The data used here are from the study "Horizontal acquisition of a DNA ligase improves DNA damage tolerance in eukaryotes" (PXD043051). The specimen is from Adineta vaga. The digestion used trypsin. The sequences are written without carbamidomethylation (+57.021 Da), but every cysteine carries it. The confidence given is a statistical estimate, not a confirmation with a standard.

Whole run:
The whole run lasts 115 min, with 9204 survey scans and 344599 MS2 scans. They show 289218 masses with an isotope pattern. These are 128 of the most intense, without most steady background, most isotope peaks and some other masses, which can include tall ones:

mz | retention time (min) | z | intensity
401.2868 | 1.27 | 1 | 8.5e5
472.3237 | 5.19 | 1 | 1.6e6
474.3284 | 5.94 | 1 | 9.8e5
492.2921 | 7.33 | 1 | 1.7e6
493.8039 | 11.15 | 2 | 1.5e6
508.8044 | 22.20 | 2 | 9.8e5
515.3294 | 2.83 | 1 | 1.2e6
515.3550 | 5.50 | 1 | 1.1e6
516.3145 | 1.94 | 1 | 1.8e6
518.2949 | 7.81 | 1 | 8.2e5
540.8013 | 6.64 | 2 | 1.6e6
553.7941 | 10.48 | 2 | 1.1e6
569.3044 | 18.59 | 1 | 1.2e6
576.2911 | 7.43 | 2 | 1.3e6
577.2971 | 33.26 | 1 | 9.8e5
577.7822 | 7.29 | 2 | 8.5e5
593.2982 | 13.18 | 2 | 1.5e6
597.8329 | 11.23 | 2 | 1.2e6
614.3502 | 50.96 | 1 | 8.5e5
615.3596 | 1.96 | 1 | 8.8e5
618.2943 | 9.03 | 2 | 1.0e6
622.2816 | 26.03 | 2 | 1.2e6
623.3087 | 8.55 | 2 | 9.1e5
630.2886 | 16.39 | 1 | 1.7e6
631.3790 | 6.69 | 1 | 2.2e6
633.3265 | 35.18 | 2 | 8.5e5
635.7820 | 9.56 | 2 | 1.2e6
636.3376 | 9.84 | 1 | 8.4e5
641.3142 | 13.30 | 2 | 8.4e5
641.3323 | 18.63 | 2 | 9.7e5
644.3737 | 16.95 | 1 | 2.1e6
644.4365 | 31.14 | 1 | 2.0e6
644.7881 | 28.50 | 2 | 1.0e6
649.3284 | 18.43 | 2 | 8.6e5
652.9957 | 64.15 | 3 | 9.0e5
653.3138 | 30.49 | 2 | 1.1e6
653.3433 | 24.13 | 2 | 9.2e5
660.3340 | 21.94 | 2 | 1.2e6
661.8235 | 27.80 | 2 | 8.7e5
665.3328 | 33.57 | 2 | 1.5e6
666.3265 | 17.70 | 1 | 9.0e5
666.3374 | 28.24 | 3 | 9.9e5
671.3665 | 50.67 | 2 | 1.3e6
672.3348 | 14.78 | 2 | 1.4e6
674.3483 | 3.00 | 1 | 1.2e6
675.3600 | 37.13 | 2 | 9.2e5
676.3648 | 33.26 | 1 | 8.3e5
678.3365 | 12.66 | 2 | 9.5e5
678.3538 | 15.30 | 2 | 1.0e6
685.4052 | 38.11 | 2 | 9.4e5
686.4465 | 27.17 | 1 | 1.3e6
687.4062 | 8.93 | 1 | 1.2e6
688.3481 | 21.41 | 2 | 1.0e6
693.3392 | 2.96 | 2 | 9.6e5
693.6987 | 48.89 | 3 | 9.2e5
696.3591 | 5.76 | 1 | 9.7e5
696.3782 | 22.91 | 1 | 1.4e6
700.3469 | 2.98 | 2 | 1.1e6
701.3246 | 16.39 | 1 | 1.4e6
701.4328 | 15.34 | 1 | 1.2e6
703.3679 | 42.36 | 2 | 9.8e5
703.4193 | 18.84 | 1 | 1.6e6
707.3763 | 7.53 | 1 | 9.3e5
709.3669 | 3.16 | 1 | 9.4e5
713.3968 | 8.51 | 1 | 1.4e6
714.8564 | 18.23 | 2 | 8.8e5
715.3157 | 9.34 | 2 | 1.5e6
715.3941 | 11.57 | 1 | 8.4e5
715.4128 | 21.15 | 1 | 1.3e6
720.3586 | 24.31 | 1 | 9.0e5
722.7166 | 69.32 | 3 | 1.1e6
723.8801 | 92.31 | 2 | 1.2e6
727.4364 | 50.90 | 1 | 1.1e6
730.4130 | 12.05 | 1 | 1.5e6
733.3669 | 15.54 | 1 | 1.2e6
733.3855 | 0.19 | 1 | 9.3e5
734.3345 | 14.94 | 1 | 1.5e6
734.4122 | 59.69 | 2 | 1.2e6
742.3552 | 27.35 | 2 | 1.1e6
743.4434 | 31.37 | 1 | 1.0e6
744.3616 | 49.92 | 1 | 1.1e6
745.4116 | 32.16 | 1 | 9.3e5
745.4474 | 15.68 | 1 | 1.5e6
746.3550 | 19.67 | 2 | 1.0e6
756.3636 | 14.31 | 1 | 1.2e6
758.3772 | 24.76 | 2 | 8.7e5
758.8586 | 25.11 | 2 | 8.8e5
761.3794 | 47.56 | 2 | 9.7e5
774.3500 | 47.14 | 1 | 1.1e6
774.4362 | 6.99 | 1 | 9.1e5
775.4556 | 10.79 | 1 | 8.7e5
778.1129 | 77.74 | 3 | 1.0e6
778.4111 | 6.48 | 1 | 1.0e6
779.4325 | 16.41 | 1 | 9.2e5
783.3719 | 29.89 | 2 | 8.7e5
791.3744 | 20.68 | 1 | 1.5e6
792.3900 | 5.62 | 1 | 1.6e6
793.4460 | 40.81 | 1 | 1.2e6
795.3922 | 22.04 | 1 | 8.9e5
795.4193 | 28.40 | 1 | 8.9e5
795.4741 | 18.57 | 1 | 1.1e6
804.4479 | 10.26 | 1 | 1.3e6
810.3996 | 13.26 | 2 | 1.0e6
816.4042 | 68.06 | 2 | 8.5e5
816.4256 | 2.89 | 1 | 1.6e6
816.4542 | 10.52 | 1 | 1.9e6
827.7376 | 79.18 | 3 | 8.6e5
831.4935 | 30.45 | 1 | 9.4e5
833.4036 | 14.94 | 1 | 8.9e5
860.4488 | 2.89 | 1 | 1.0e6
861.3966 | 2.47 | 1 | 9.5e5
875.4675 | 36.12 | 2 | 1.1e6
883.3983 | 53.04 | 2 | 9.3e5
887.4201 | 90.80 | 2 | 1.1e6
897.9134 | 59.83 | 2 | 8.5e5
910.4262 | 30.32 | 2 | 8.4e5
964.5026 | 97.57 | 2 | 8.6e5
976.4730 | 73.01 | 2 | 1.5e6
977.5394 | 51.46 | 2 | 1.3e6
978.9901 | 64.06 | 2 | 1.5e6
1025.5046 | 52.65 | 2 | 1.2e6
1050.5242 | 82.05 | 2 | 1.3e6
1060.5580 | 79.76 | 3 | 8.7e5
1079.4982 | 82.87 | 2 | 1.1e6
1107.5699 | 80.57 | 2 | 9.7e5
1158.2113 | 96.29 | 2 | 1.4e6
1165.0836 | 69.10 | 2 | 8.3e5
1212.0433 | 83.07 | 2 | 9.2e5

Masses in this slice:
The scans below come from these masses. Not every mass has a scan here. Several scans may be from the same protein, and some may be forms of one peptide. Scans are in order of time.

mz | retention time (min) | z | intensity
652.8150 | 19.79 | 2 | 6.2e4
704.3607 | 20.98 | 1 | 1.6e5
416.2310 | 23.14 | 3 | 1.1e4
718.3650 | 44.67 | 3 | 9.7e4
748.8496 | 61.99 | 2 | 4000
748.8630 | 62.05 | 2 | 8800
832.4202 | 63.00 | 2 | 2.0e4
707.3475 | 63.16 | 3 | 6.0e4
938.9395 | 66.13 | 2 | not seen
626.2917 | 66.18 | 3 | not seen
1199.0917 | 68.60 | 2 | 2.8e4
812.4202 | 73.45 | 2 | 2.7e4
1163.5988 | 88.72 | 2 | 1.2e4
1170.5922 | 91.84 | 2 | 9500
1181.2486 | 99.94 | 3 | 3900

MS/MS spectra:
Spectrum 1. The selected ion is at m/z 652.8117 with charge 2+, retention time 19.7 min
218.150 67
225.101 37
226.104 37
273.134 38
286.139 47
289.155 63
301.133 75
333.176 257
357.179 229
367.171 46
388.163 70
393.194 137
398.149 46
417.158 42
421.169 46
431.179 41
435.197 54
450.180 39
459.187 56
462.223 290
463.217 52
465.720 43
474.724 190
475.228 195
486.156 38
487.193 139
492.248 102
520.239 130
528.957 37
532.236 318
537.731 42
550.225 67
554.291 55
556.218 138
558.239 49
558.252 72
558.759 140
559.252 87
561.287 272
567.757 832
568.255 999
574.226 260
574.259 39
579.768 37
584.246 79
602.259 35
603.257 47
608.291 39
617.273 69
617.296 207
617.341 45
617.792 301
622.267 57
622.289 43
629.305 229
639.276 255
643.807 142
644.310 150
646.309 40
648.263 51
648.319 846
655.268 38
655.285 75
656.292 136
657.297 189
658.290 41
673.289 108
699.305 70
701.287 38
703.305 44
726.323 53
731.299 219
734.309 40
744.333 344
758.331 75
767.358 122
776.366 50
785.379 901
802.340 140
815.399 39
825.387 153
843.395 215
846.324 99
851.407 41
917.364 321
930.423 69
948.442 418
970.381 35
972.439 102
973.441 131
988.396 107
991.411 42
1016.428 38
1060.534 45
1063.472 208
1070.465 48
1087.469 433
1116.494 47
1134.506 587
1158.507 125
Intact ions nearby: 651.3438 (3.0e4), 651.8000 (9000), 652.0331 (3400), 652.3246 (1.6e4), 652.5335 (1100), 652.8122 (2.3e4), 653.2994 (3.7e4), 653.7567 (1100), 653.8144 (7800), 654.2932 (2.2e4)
Top hit: AVADYHSVEDAK
Confidence in the match: high, 99%
Assigned peaks:
| m/z | ion |
|---|---|
| 568.255 | y10++ M+1 |
| 785.379 | y7+ |
| 648.319 | y6+ |
| 567.757 | y10++ |
| 1134.506 | y10+ |
| 1087.469 | b10+ |
| 948.442 | y8+ |
| 744.333 | b7+ |
| 532.236 | y9++ |
| 617.792 | y11++ M+1 |
| 462.223 | y4+ |
| 561.287 | y5+ |
| 333.176 | y3+ |
| 629.305 | a6+ |
| 357.179 | b4+ |
| 843.395 | b8+ |
| 1063.472 | y9+ |
| 617.296 | y11++ |
| 475.228 | y8++ M+1 |
| 474.724 | y8++ |
| 657.297 | b6+ |
| 825.387 | b8-H2O+ |
| 644.310 | parent-H2O++ M+1 |
| 643.807 | parent-H2O++ |
| 558.759 | y10-H2O++ |
| 487.193 | ADYH internal |
| 393.194 | y7++ |
| 520.239 | b5+ |
| 1158.507 | b11+ |
| 972.439 | b9+ |
| 492.248 | a5+ |
| 388.163 | YHS internal |
| 930.423 | y8-H2O+ |
| 218.150 | y2+ |
| 726.323 | b7-H2O+ |
| 1116.494 | y10-H2O+ |
| 286.139 | VAD internal |
| 465.720 | y8-H2O++ |
| 431.179 | SVED internal |
| 608.291 | y11-H2O++ |

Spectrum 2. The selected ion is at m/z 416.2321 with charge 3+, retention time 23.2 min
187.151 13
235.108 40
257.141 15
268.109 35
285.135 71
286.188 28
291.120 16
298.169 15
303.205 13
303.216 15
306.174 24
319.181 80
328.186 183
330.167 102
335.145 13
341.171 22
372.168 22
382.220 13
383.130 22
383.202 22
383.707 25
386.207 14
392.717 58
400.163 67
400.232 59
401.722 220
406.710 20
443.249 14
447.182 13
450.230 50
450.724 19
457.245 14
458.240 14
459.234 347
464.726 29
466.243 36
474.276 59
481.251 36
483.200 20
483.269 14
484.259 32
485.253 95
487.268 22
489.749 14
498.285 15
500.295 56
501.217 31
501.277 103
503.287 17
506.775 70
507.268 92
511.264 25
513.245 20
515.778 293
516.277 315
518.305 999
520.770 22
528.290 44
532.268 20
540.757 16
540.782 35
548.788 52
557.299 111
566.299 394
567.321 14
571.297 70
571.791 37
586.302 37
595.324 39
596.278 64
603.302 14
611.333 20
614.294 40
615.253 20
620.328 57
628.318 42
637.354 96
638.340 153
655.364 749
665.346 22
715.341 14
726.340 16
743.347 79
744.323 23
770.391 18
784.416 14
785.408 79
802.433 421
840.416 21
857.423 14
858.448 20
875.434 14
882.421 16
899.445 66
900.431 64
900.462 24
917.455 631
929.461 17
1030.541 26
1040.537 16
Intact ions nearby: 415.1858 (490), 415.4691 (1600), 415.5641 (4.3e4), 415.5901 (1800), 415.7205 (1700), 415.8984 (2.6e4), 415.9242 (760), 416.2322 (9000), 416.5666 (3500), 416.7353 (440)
Top hit: unidentified
Some peaks fit a peptide that may have been co-isolated: LTLDFHTNKR, 3+, precursor 415.56. Ions: y2+ 303.216, b4+ 443.249, y4+ 518.305, y5+ 655.364, y6+ 802.433, y7+ 917.455, y8+ 1030.541

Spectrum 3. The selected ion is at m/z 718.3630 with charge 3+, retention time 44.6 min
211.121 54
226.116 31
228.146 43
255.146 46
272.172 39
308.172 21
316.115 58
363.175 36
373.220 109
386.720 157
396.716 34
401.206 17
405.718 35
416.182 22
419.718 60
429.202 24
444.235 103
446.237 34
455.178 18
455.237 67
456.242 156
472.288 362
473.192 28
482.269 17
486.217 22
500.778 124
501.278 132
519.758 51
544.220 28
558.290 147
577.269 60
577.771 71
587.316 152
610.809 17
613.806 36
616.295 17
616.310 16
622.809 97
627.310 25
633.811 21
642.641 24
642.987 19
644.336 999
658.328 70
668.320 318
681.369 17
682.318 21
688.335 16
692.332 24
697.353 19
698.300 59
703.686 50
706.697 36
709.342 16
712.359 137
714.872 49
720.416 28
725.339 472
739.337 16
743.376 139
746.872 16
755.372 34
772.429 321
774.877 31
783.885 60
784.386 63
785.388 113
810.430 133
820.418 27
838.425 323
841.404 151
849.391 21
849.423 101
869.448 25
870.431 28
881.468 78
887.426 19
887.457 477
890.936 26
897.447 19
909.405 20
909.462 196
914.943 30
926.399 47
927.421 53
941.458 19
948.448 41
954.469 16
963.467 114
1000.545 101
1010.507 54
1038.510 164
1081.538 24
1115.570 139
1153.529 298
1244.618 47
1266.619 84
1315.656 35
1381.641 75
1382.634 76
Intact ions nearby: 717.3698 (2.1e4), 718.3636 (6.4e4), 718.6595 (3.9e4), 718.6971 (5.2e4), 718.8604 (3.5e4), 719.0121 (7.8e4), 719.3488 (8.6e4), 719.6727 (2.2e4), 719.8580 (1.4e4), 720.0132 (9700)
Top hit: ARPMPDGLAEDIDKGDVTPR
Confidence in the match: medium, 75%
Runners-up: something else, very low, 25%
Assigned peaks:
| m/z | ion |
|---|---|
| 644.336 | y6+ |
| 887.457 | y8+ |
| 725.339 | b7+ |
| 472.288 | y4+ |
| 838.425 | b8+ |
| 772.429 | y7+ |
| 668.320 | b6+ |
| 1153.529 | b11+ |
| 909.462 | b9+ |
| 1038.510 | b10+ |
| 386.720 | y7++ |
| 456.242 | b4+ |
| 587.316 | y5+ |
| 841.404 | b16++ |
| 558.290 | y10++ |
| 743.376 | y14++ |
| 1115.570 | y10+ |
| 712.359 | parent-H2O+++ |
| 810.430 | a8+ |
| 501.278 | y9++ M+1 |
| 500.778 | y9++ |
| 963.467 | y18++ |
| 373.220 | y3+ |
| 444.235 | y8++ |
| 849.423 | y16++ |
| 1000.545 | y9+ |
| 622.809 | y11++ |
| 1266.619 | b12+ |
| 881.468 | a9+ |
| 1382.634 | b13+ M+1 |
| 1381.641 | b13+ |
| 577.771 | b11++ M+1 |
| 658.328 | y12++ |
| 455.237 | b9++ |
| 784.386 | b15++ M+1 |
| 783.885 | b15++ |
| 419.718 | b8++ |
| 577.269 | b11++ |
| 316.115 | AED internal |
| 1010.507 | a10+ |
| 211.121 | b2-NH3+ |
| 519.758 | b10++ |
| 714.872 | y13++ |
| 1244.618 | y11+ |
| 255.146 | y2-NH3+ |
| 228.146 | b2+ |
| 272.172 | y2+ |
| 363.175 | b7++ |
| 613.806 | y11-H2O++ |
| 1315.656 | y12+ |
| 446.237 | b9-H2O++ |
| 755.372 | b14++ |
| 774.877 | b15-H2O++ |
| 914.943 | y17++ |
| 473.192 | EDID internal |
| 870.431 | y8-NH3+ |
| 820.418 | b8-H2O+ |
| 890.936 | b17++ |
| 627.310 | y6-NH3+ |
| 869.448 | y8-H2O+ |
| 429.202 | LAED internal |
| 308.172 | b3-NH3+ |
| 633.811 | b12++ |
| 682.318 | b13-H2O++ |
| 941.458 | b18++ |
| 954.469 | y18-H2O++ |
| 746.872 | b14-NH3++ |

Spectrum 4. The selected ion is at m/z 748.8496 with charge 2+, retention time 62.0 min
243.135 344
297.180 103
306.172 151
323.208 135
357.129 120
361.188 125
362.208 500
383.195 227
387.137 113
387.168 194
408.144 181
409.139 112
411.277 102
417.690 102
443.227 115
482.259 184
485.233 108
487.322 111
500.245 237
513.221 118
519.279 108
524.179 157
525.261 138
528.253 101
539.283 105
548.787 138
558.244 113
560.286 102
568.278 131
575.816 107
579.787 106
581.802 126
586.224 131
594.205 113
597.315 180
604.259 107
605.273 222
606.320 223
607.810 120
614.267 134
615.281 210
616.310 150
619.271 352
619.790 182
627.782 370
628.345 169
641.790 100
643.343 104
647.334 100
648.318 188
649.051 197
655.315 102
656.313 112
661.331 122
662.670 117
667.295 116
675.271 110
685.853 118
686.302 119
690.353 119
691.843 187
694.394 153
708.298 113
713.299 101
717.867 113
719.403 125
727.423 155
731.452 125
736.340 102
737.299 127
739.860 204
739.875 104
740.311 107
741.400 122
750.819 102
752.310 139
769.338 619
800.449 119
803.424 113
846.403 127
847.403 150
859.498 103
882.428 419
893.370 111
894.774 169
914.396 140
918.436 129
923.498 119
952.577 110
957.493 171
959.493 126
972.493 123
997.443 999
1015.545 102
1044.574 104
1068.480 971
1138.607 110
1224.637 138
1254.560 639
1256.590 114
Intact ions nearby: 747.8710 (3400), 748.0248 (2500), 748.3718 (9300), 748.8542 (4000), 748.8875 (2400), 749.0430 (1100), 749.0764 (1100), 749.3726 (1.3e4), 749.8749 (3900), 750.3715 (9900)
Top hit: IEWADIDEYTNK
Confidence in the match: high, 99%
Assigned peaks:
| m/z | ion |
|---|---|
| 997.443 | y8+ |
| 1068.480 | y9+ |
| 1254.560 | y10+ |
| 769.338 | y6+ |
| 362.208 | y3+ |
| 882.428 | y7+ |
| 627.782 | y10++ |
| 619.271 | y10-NH3++ |
| 243.135 | b2+ |
| 500.245 | b4+ |
| 615.281 | b5+ |
| 387.168 | EWA internal |
| 752.310 | y6-NH3+ |
| 525.261 | y4+ |

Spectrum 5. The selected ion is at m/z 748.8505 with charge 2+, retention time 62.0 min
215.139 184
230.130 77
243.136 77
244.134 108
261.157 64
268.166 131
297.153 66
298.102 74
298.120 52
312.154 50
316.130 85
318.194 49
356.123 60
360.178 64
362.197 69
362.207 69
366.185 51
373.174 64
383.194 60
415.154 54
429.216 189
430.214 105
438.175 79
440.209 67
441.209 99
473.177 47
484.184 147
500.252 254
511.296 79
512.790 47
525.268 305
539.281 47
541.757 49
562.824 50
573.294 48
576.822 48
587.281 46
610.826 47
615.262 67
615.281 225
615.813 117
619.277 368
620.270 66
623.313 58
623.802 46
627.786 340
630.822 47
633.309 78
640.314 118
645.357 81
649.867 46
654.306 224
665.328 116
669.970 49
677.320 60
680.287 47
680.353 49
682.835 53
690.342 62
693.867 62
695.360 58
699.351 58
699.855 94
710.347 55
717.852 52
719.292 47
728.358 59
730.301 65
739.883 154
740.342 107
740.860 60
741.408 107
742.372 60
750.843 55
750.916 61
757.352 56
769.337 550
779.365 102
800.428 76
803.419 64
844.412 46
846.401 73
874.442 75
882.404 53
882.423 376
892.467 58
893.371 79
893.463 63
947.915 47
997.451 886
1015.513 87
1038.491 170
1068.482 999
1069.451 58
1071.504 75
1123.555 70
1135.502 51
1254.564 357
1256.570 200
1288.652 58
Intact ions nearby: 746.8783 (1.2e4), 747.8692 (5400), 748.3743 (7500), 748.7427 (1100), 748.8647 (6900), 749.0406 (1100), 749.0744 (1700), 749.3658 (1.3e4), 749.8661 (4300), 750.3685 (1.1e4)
Same precursor as scan 4 and at about the same time. Shared peaks include scan 4's y3+, y4+, y6+, y7+, y8+, y9+, y10+ and y10++.
Top hit: IEWADIDEYTNK
Confidence in the match: high, 99%
Assigned peaks:
| m/z | ion |
|---|---|
| 1068.482 | y9+ |
| 997.451 | y8+ |
| 769.337 | y6+ |
| 882.423 | y7+ |
| 619.277 | y10-NH3++ |
| 1254.564 | y10+ |
| 627.786 | y10++ |
| 525.268 | y4+ |
| 500.252 | b4+ |
| 615.281 | b5+ |
| 654.306 | y5+ |
| 429.216 | b3+ |
| 215.139 | a2+ |
| 244.134 | y2-NH3+ |
| 740.342 | parent-NH3++ |
| 316.130 | EW internal |
| 243.136 | b2+ |
| 362.207 | y3+ |
| 261.157 | y2+ |
| 728.358 | b6+ |
| 710.347 | b6-H2O+ |
| 298.120 | EW-H2O internal |
| 1135.502 | b9+ |
| 587.281 | a5+ |

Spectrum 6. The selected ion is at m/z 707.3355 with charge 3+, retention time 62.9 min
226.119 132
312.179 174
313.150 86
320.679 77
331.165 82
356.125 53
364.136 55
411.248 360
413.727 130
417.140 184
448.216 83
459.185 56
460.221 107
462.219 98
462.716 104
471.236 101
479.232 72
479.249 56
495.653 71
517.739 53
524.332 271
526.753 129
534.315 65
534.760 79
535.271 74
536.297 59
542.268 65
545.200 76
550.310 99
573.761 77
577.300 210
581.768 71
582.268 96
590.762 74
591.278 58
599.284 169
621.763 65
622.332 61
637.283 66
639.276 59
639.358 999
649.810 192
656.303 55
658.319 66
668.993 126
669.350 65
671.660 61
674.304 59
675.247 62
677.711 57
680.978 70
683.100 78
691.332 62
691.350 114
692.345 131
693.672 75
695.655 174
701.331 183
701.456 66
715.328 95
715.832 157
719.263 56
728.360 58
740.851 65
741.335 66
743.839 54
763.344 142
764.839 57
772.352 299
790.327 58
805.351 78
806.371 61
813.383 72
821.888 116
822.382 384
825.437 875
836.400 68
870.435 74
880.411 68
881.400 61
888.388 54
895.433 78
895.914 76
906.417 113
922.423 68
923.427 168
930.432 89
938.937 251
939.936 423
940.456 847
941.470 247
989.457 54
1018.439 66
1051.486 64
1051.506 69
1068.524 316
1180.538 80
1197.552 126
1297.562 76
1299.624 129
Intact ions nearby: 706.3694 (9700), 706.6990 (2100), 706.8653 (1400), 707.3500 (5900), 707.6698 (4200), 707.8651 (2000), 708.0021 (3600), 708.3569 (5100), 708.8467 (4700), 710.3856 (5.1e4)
Top hit: DKSFVNMTEQDWDLVHR
Confidence in the match: high, 99%
Assigned peaks:
| m/z | ion |
|---|---|
| 639.358 | y5+ |
| 825.437 | y6+ |
| 940.456 | y7+ |
| 822.382 | b7+ |
| 411.248 | y3+ |
| 1068.524 | y8+ |
| 772.352 | y12++ |
| 524.332 | y4+ |
| 938.937 | y15++ |
| 577.300 | b5+ |
| 649.810 | y10++ |
| 417.140 | DWD internal |
| 701.331 | parent-H2O+++ |
| 312.179 | y2+ |
| 599.284 | y9++ |
| 923.427 | b8+ |
| 715.832 | y11++ M+1 |
| 763.344 | y12-H2O++ |
| 226.119 | b2-H2O+ |
| 668.993 | y16+++ |
| 1197.552 | y9+ |
| 821.888 | y13++ |
| 906.417 | b8-NH3+ |
| 460.221 | b4-H2O+ |
| 462.716 | b8++ M+1 |
| 462.219 | b8++ |
| 582.268 | b10-H2O++ M+1 |
| 715.328 | y11++ |
| 930.432 | y15-NH3++ |
| 313.150 | b3-H2O+ |
| 448.216 | SFVN internal |
| 331.165 | b3+ |
| 1180.538 | b10+ |
| 534.760 | y8++ |
| 805.351 | b7-NH3+ |
| 895.433 | y14++ |
| 545.200 | QDWD internal |
| 895.914 | b15-H2O++ |
| 590.762 | b10++ |
| 813.383 | y13-NH3++ |
| 581.768 | b10-H2O++ |
| 741.335 | b12++ |
| 1051.486 | y8-NH3+ |
| 691.332 | b6+ |
| 622.332 | y5-NH3+ |
| 639.276 | b11-H2O++ |
| 674.304 | b6-NH3+ |
| 790.327 | b13-NH3++ |
| 517.739 | b9-H2O++ |

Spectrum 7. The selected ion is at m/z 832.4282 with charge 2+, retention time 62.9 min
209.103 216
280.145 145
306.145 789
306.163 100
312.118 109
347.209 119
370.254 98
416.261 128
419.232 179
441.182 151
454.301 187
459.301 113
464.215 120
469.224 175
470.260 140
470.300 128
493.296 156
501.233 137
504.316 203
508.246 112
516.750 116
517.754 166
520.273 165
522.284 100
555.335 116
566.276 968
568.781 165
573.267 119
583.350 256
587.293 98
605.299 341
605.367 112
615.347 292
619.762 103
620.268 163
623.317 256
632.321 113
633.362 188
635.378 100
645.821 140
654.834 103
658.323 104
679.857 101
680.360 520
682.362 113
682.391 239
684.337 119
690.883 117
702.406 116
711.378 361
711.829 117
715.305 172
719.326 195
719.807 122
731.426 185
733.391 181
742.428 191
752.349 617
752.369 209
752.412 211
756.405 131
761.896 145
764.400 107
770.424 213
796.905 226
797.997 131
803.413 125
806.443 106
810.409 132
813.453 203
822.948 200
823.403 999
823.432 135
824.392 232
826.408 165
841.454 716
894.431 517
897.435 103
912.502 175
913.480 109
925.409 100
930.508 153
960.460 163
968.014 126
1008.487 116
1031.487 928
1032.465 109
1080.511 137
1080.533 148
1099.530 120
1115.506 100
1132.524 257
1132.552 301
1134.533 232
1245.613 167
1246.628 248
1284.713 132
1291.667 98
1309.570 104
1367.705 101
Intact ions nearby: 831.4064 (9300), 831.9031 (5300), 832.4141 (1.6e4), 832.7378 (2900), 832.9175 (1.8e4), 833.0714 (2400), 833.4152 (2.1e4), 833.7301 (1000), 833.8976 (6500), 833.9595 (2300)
Top hit: AAYLLTHAAWPYMR
Confidence in the match: high, 99%
Assigned peaks:
| m/z | ion |
|---|---|
| 823.403 | y6+ |
| 566.276 | y4+ |
| 1031.487 | y8+ |
| 306.145 | b3+ |
| 841.454 | b8+ |
| 752.349 | y5+ |
| 894.431 | y7+ |
| 615.347 | b6-H2O+ |
| 1132.524 | y9+ |
| 623.317 | y10++ |
| 796.905 | y13++ |
| 209.103 | HA internal |
| 770.424 | b7+ |
| 752.412 | b7-H2O+ |
| 752.369 | y12-H2O++ |
| 742.428 | a7+ |
| 633.362 | b6+ |
| 419.232 | b4+ |
| 469.224 | y3+ |
| 912.502 | b9+ |
| 1245.613 | y10+ |
| 823.432 | parent-H2O++ |
| 605.367 | a6+ |
| 679.857 | b12++ |
| 306.163 | y2+ |
| 1115.506 | y9-NH3+ |

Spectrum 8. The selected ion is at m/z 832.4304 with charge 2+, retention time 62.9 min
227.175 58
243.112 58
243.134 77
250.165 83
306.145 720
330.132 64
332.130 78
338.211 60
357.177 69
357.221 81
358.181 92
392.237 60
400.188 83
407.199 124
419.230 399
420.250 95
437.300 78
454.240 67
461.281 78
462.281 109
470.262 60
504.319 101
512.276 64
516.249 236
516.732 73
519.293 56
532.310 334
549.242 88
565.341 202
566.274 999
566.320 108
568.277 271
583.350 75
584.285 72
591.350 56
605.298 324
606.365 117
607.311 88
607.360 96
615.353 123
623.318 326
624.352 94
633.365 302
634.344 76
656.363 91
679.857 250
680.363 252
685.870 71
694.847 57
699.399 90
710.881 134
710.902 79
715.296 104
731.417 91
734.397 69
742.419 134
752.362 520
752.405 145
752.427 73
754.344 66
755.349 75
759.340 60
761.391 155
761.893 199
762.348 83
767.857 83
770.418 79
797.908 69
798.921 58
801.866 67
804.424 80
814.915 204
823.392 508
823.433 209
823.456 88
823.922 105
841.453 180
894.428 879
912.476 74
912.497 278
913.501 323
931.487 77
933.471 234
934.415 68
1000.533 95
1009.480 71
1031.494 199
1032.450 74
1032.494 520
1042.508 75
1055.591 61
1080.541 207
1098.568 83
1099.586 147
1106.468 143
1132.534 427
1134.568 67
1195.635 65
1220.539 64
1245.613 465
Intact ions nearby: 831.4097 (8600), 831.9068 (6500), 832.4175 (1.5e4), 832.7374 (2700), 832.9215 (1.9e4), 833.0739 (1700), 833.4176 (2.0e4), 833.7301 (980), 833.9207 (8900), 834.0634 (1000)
Same precursor as scan 7 and at about the same time. Shared peaks include scan 7's y4+, y5+, y6+, y7+, y8+, y9+, y10+ and y10++.
Top hit: AAYLLTHAAWPYMR
Confidence in the match: high, 99%
Assigned peaks:
| m/z | ion |
|---|---|
| 566.274 | y4+ |
| 894.428 | y7+ |
| 306.145 | b3+ |
| 752.362 | y5+ |
| 823.392 | y6+ |
| 1245.613 | y10+ |
| 1132.534 | y9+ |
| 419.230 | b4+ |
| 532.310 | b5+ |
| 623.318 | y10++ |
| 913.501 | b9+ M+1 |
| 633.365 | b6+ |
| 912.497 | b9+ |
| 680.363 | b12++ M+1 |
| 679.857 | b12++ |
| 516.249 | y8++ |
| 823.433 | parent-H2O++ |
| 761.893 | y12++ M+1 |
| 1031.494 | y8+ |
| 841.453 | b8+ |
| 761.391 | y12++ |
| 752.405 | b7-H2O+ |
| 615.353 | b6-H2O+ |
| 823.922 | parent-NH3++ |
| 504.319 | a5+ |
| 549.242 | y4-NH3+ |
| 823.456 | b8-H2O+ |
| 1098.568 | b10+ |
| 770.418 | b7+ |
| 1195.635 | b11+ |
| 227.175 | LL internal |

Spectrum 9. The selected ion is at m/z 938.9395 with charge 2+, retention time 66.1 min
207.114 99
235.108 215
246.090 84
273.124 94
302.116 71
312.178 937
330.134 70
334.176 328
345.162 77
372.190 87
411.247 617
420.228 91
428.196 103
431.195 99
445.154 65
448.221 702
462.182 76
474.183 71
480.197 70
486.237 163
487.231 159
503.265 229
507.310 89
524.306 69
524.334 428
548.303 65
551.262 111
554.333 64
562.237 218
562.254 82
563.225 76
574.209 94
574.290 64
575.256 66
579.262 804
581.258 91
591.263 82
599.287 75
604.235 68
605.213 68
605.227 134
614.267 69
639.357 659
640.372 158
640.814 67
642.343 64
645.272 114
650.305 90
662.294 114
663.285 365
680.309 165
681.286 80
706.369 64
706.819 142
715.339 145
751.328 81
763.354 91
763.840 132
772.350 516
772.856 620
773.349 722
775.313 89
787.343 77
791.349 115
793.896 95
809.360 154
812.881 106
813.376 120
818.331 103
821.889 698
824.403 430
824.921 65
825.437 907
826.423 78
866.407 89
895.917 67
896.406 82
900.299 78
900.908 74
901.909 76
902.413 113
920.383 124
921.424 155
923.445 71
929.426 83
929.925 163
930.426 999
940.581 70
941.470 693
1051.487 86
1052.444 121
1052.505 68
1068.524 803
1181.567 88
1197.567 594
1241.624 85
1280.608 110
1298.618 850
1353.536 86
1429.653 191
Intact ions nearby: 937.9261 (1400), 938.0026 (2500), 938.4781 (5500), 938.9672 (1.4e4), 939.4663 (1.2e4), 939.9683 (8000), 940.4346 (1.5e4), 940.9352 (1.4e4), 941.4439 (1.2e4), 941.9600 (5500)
Relative to scan 6, this peptide measures about 243.12 Da lighter. The peaks in common include that scan's y5+, y6+, y8+, y9+, y9++, y11++, y12++ and y13++. Shifted by that mass: scan 6's b5+ to 334.176 (b3+ here), b6+ to 448.221 (b4+ here), b7+ to 579.262 (b5+ here), b8+ to 680.309 (b6+ here).
Top hit: SFVNMTEQDWDLVHR
Confidence in the match: high, 99%
Assigned peaks:
| m/z | ion |
|---|---|
| 930.426 | parent-NH3++ |
| 312.178 | y2+ |
| 825.437 | y6+ |
| 1298.618 | y10+ |
| 579.262 | b5+ |
| 1068.524 | y8+ |
| 448.221 | b4+ |
| 821.889 | y13++ |
| 639.357 | y5+ |
| 772.856 | y12++ M+1 |
| 411.247 | y3+ |
| 1197.567 | y9+ |
| 772.350 | y12++ |
| 524.334 | y4+ |
| 663.285 | b6-NH3+ |
| 334.176 | b3+ |
| 562.237 | b5-NH3+ |
| 235.108 | b2+ |
| 1429.653 | y11+ |
| 680.309 | b6+ |
| 929.925 | parent-H2O++ |
| 809.360 | b7+ |
| 715.339 | y11++ |
| 706.819 | y11-NH3++ |
| 763.840 | y12-NH3++ |
| 920.383 | b8-NH3+ |
| 1052.444 | b9+ |
| 813.376 | y13-NH3++ |
| 791.349 | b7-H2O+ |
| 662.294 | b6-H2O+ |
| 551.262 | a5+ |
| 1280.608 | y10-H2O+ |
| 812.881 | y13-H2O++ |
| 207.114 | a2+ |
| 431.195 | b4-NH3+ |
| 763.354 | y12-H2O++ |
| 420.228 | a4+ |
| 507.310 | y4-NH3+ |
| 1051.487 | y8-NH3+ |
| 1353.536 | b11+ |
| 246.090 | NM internal |
| 345.162 | VNM internal |
| 599.287 | y9++ |
| 302.116 | DW internal |
| 474.183 | TEQD internal |
| 923.445 | y7-NH3+ |
| 640.814 | y10-H2O++ |

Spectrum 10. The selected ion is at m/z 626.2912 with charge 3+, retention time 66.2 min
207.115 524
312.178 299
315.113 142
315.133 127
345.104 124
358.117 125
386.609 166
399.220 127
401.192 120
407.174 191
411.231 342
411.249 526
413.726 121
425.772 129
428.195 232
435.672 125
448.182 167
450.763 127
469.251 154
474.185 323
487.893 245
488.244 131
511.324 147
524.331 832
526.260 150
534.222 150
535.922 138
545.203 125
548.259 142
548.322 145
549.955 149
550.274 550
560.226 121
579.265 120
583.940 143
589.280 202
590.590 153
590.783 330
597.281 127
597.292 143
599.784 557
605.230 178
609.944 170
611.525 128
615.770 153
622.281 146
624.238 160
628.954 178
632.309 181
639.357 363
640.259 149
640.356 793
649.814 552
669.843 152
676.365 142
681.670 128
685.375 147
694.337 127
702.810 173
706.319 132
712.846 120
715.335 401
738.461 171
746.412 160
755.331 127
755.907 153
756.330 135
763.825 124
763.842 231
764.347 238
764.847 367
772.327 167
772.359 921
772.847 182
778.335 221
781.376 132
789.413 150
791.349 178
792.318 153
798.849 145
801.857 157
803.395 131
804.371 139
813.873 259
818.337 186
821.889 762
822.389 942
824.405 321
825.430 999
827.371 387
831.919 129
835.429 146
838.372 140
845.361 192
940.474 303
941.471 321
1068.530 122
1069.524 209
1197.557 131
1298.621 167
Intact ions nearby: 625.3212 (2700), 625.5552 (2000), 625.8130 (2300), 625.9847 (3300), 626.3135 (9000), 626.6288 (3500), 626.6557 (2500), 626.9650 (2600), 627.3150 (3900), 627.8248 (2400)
Same neutral mass as scan 9, in a different charge state and at about the same time. The peaks in common include scan 9's y5+, y6+, y8+, y9+, y10+, y11++, y12++ and y13++.
Top hit: SFVNMTEQDWDLVHR
Confidence in the match: high, 99%
Assigned peaks:
| m/z | ion |
|---|---|
| 825.430 | y6+ |
| 822.389 | y13++ M+1 |
| 772.359 | y12++ |
| 524.331 | y4+ |
| 821.889 | y13++ |
| 649.814 | y10++ |
| 411.249 | y3+ |
| 207.115 | a2+ |
| 715.335 | y11++ |
| 764.847 | y12-NH3++ M+2 |
| 639.357 | y5+ |
| 590.783 | y9-NH3++ |
| 474.185 | TEQD internal |
| 941.471 | y7+ M+1 |
| 940.474 | y7+ |
| 312.178 | y2+ |
| 764.347 | y12-NH3++ M+1 |
| 763.842 | y12-NH3++ |
| 791.349 | b7-H2O+ |
| 1298.621 | y10+ |
| 792.318 | b7-NH3+ |
| 526.260 | y8-NH3++ |
| 548.259 | y13+++ |
| 706.319 | y11-H2O++ |
| 1197.557 | y9+ |
| 545.203 | QDWD internal |
| 1068.530 | y8+ |
| 579.265 | b5+ |

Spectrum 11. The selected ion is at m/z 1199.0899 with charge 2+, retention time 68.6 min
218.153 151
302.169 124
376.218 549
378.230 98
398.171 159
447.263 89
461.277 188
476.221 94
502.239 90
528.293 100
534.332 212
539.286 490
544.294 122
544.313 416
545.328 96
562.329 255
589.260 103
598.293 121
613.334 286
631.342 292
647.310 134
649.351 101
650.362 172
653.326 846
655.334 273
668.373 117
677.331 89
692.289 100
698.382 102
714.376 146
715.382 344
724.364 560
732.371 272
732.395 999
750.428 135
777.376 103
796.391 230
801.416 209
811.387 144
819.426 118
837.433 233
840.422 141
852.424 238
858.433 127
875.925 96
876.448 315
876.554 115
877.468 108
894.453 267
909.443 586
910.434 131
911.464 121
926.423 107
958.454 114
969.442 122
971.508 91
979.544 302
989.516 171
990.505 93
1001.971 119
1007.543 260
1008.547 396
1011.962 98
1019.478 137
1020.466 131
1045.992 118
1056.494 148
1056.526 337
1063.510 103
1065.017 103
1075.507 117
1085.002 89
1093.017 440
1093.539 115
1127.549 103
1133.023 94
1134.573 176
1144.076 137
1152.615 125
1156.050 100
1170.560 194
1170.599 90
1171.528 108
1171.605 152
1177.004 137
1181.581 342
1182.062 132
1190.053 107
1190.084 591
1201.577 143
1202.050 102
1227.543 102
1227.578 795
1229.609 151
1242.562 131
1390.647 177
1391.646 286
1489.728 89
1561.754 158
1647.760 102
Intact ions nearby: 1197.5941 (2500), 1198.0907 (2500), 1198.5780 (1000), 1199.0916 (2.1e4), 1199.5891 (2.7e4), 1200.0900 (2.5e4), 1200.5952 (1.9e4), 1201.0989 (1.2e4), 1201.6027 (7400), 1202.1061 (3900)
Top hit: VIFTTSTSGLYGNFGQANYSAAK
Confidence in the match: high, 99%
Assigned peaks:
| m/z | ion |
|---|---|
| 732.395 | b7-H2O+ |
| 653.326 | y6+ |
| 1227.578 | y12+ |
| 1190.084 | parent-H2O++ |
| 909.443 | y9+ |
| 724.364 | y7+ |
| 376.218 | y4+ |
| 539.286 | y5+ |
| 1093.017 | y21++ |
| 544.313 | b5-H2O+ |
| 1056.526 | y10+ |
| 876.448 | b9-H2O+ |
| 979.544 | a10+ |
| 631.342 | b6-H2O+ |
| 1391.646 | y13+ M+1 |
| 894.453 | b9+ |
| 1007.543 | b10+ |
| 562.329 | b5+ |
| 852.424 | y8+ |
| 837.433 | b8+ |
| 534.332 | a5+ |
| 1170.560 | y11+ |
| 461.277 | b4+ |
| 1390.647 | y13+ |
| 989.516 | b10-H2O+ |
| 218.153 | y2+ |
| 1019.478 | y20++ |
| 1152.615 | b11-H2O+ |
| 819.426 | b8-H2O+ |
| 1647.760 | y16+ |
| 649.351 | b6+ |
| 1170.599 | b11+ |

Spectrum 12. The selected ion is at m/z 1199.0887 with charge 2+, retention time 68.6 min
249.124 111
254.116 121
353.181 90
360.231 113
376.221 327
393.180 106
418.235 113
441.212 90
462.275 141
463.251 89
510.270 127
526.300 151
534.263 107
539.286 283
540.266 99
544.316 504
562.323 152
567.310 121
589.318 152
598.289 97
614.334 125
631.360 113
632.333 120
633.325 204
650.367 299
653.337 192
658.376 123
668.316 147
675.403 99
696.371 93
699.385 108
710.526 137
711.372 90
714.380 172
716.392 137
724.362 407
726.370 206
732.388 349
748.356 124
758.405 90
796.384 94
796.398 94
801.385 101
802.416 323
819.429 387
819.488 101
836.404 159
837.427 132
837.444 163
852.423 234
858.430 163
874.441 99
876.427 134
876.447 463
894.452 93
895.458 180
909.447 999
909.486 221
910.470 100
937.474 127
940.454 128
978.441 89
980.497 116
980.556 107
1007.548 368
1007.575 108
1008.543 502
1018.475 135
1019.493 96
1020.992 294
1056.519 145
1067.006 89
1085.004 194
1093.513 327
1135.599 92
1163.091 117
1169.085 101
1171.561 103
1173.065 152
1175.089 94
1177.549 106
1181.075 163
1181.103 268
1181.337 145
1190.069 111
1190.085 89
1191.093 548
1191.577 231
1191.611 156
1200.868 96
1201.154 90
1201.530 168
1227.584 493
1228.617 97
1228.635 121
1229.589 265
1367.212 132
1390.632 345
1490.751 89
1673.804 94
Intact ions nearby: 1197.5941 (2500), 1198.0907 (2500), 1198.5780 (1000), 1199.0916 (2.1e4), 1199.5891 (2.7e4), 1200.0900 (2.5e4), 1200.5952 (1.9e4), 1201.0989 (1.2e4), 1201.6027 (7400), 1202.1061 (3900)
The same precursor as scan 11 and at about the same time. Recurring here: that scan's y6+, y7+, y8+, y9+, y10+, y12+, y13+ and y20++.
Top hit: VIFTTSTSGLYGNFGQANYSAAK
Confidence in the match: high, 99%
Assigned peaks:
| m/z | ion |
|---|---|
| 909.447 | y9+ |
| 544.316 | b5-H2O+ |
| 1227.584 | y12+ |
| 876.447 | b9-H2O+ |
| 724.362 | y7+ |
| 819.429 | b8-H2O+ |
| 1007.548 | b10+ |
| 732.388 | b7-H2O+ |
| 1390.632 | y13+ |
| 376.221 | y4+ |
| 539.286 | y5+ |
| 852.423 | y8+ |
| 653.337 | y6+ |
| 837.444 | b8+ |
| 562.323 | b5+ |
| 1056.519 | y10+ |
| 360.231 | b3+ |
| 631.360 | b6-H2O+ |
| 393.180 | YSAA internal |
| 1019.493 | y20++ |
| 1673.804 | b16+ |
| 894.452 | b9+ |
| 1190.085 | parent-H2O++ |

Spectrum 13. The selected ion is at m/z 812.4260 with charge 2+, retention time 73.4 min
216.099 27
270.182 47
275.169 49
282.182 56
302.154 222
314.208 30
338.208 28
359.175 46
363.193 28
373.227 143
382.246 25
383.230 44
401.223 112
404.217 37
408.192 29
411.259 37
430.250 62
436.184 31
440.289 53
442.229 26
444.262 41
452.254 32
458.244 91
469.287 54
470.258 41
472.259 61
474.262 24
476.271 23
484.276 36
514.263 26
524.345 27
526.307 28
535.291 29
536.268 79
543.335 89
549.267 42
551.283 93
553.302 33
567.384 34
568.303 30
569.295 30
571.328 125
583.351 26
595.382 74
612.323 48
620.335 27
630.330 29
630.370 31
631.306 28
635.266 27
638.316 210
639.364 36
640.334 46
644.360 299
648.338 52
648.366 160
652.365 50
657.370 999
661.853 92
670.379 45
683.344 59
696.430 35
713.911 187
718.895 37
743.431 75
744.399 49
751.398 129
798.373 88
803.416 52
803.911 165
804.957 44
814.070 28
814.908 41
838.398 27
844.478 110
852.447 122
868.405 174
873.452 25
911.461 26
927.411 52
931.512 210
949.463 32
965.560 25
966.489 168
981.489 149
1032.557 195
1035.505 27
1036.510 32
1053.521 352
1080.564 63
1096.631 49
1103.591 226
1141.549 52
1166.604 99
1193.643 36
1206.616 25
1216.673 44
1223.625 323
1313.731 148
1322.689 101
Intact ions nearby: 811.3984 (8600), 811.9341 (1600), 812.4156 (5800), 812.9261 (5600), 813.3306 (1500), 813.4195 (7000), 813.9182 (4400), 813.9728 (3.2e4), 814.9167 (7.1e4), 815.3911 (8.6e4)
Top hit: MGLVGLSNTLSFEGAK
Confidence in the match: high, 99%
Assigned peaks:
| m/z | ion |
|---|---|
| 1053.521 | y10+ |
| 1223.625 | y12+ |
| 302.154 | b3+ |
| 638.316 | y6+ |
| 966.489 | y9+ |
| 803.911 | parent-NH3++ |
| 373.227 | a4+ |
| 751.398 | y7+ |
| 571.328 | b6+ |
| 852.447 | y8+ |
| 401.223 | b4+ |
| 1322.689 | y13+ |
| 1166.604 | y11+ |
| 551.283 | y5+ |
| 661.853 | y13++ |
| 458.244 | b5+ |
| 543.335 | a6+ |
| 430.250 | a5+ |
| 803.416 | parent-H2O++ |
| 275.169 | y3+ |
| 612.323 | y12++ |
| 270.182 | GLV internal |
| 404.217 | y4+ |
| 949.463 | y9-NH3+ |
| 1036.510 | y10-H2O+ M+1 |
| 1035.505 | y10-H2O+ |
| 873.452 | b9+ |

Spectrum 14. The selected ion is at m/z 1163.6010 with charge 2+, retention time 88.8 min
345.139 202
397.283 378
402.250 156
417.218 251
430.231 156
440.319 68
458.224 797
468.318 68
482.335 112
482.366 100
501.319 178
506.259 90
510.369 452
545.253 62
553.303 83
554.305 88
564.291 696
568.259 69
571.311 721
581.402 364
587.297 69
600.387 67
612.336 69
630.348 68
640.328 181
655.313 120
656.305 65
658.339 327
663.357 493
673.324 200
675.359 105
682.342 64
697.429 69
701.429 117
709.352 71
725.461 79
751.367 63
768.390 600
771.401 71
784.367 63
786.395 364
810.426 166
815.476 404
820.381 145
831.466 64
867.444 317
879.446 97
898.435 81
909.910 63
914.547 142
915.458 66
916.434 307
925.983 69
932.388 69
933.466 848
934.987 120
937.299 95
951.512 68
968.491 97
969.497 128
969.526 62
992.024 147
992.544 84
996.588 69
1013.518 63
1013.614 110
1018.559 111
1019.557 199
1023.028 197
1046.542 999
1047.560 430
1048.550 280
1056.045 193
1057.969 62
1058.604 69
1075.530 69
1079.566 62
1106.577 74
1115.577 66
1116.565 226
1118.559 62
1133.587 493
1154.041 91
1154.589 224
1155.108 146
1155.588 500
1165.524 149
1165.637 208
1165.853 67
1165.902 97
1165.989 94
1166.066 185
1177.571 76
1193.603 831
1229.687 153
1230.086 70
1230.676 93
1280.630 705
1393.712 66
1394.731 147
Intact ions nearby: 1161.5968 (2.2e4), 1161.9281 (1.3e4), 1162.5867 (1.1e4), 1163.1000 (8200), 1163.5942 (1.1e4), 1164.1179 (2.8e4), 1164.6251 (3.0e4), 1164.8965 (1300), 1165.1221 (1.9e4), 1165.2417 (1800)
Top hit: NTELLSQFISPQTGFVFNQR
Confidence in the match: high, 99%
Assigned peaks:
| m/z | ion |
|---|---|
| 1046.542 | b9+ |
| 933.466 | b8+ |
| 1193.603 | y10+ |
| 458.224 | b4+ |
| 571.311 | b5+ |
| 1280.630 | y11+ |
| 564.291 | y4+ |
| 768.390 | b7-H2O+ |
| 1133.587 | b10+ |
| 663.357 | y5+ |
| 786.395 | b7+ |
| 658.339 | b6+ |
| 867.444 | y7+ |
| 916.434 | b8-NH3+ |
| 417.218 | y3+ |
| 1116.565 | b10-NH3+ |
| 1154.589 | parent-H2O++ |
| 345.139 | b3+ |
| 1056.045 | y18++ |
| 640.328 | b6-H2O+ |
| 810.426 | y6+ |
| 430.231 | a4+ |
| 934.987 | y16++ |
| 1018.559 | a9+ |
| 968.491 | y8+ |
| 553.303 | b5-H2O+ |
| 1106.577 | y19++ |
| 925.983 | y16-H2O++ |
| 630.348 | a6+ |
| 915.458 | b8-H2O+ |
| 1115.577 | b10-H2O+ |
| 1393.712 | y12+ |

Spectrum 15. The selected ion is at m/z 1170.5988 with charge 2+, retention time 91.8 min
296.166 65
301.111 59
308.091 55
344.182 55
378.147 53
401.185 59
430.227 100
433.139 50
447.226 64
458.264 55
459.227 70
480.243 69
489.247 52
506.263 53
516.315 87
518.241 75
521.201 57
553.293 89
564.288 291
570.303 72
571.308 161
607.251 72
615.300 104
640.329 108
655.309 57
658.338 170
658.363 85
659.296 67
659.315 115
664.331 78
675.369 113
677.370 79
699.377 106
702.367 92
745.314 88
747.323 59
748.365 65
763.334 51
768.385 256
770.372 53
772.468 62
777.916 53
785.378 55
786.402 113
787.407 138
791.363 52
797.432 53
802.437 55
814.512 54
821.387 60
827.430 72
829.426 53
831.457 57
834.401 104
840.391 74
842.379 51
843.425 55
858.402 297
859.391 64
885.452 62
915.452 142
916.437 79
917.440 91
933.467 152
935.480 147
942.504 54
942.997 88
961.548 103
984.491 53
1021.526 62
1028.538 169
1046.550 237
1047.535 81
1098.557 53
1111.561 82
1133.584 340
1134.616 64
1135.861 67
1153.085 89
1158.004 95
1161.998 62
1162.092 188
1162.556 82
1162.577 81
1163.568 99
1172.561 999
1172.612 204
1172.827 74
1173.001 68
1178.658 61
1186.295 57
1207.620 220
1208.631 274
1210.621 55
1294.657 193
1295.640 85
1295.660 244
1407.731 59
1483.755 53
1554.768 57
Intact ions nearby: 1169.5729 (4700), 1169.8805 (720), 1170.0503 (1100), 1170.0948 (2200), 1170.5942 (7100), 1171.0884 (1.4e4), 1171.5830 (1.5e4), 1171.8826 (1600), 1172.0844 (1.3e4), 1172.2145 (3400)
Top hit: unassigned

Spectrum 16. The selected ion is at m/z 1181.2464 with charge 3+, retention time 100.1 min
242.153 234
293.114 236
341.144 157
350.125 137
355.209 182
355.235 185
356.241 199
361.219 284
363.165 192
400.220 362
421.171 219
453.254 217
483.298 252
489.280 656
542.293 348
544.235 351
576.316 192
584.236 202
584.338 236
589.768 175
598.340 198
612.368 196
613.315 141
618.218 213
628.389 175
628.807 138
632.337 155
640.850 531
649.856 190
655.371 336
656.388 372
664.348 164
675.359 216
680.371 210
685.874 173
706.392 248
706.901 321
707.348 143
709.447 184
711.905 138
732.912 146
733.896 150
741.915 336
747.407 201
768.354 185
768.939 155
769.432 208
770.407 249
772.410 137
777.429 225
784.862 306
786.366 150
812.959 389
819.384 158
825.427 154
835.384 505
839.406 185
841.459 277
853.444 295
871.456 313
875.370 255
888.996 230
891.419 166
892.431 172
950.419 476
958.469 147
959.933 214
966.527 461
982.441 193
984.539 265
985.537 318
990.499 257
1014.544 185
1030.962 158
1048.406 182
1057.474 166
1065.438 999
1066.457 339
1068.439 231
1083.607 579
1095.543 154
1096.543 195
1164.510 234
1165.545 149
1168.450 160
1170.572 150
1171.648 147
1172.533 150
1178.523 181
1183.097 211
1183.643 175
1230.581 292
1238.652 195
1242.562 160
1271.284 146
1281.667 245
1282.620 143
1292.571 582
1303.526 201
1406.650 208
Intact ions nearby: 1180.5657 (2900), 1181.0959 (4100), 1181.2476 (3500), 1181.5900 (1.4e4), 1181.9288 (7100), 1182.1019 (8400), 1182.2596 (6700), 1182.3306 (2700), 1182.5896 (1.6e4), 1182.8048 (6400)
Top hit: none found
Some peaks fit a peptide that may have been co-isolated: LIQQTADTIVATGLAAAGYQYVNLDDCWQVSR, 3+, precursor 1180.91. Ions: b3+ 355.235, y3+ 361.219, y4+ 489.280, b5+ 584.338, y5+ 675.359, b7+ 770.407, y6+ 835.384, b8+ 871.456, y7+ 950.419, b9+ 984.539, y8+ 1065.438, b10+ 1083.607, y9+ 1178.523, y10+ 1292.571

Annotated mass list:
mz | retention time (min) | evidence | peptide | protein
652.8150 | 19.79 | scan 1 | AVADYHSVEDAK | Peroxisomal multifunctional enzyme type 2 (A0A813P1M9)
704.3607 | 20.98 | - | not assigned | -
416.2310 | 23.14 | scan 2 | not assigned | -
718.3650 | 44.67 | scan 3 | ARPMPDGLAEDIDKGDVTPR (uncertain) | -
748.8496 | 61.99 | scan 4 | IEWADIDEYTNK | Uncharacterized protein (A0A814UA28)
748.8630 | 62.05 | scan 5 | IEWADIDEYTNK | Uncharacterized protein (A0A814UA28)
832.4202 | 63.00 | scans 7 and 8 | AAYLLTHAAWPYMR | Peroxisomal multifunctional enzyme type 2 (A0A813P1M9)
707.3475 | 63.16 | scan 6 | DKSFVNMTEQDWDLVHR | Peroxisomal multifunctional enzyme type 2 (A0A813P1M9)
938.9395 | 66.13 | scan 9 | SFVNMTEQDWDLVHR | Peroxisomal multifunctional enzyme type 2 (A0A813P1M9)
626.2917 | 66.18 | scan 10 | SFVNMTEQDWDLVHR | Peroxisomal multifunctional enzyme type 2 (A0A813P1M9)
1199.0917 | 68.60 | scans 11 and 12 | VIFTTSTSGLYGNFGQANYSAAK | a variant or close relative of Peroxisomal multifunctional enzyme type 2 (A0A813P1M9)
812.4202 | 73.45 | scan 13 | MGLVGLSNTLSFEGAK | a variant or close relative of Peroxisomal multifunctional enzyme type 2 (A0A813P1M9)
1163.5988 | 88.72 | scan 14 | NTELLSQFISPQTGFVFNQR | Uncharacterized protein (A0A814UA28)
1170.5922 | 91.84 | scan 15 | not assigned | -
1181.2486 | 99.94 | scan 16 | not assigned | -

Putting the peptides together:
- Scans 1, 6, 7, 8, 9, 10, 11, 12 and 13: 6 peptides of Peroxisomal multifunctional enzyme type 2 (EDS130_LOCUS2147, A0A813P1M9, Adineta ricciae) or of its close relatives.
- Scans 4, 5 and 14: 2 peptides of Uncharacterized protein (XAT740_LOCUS22091, A0A814UA28, Adineta ricciae). These scans cover residues 30-41 and 145-164 of its 497 residues.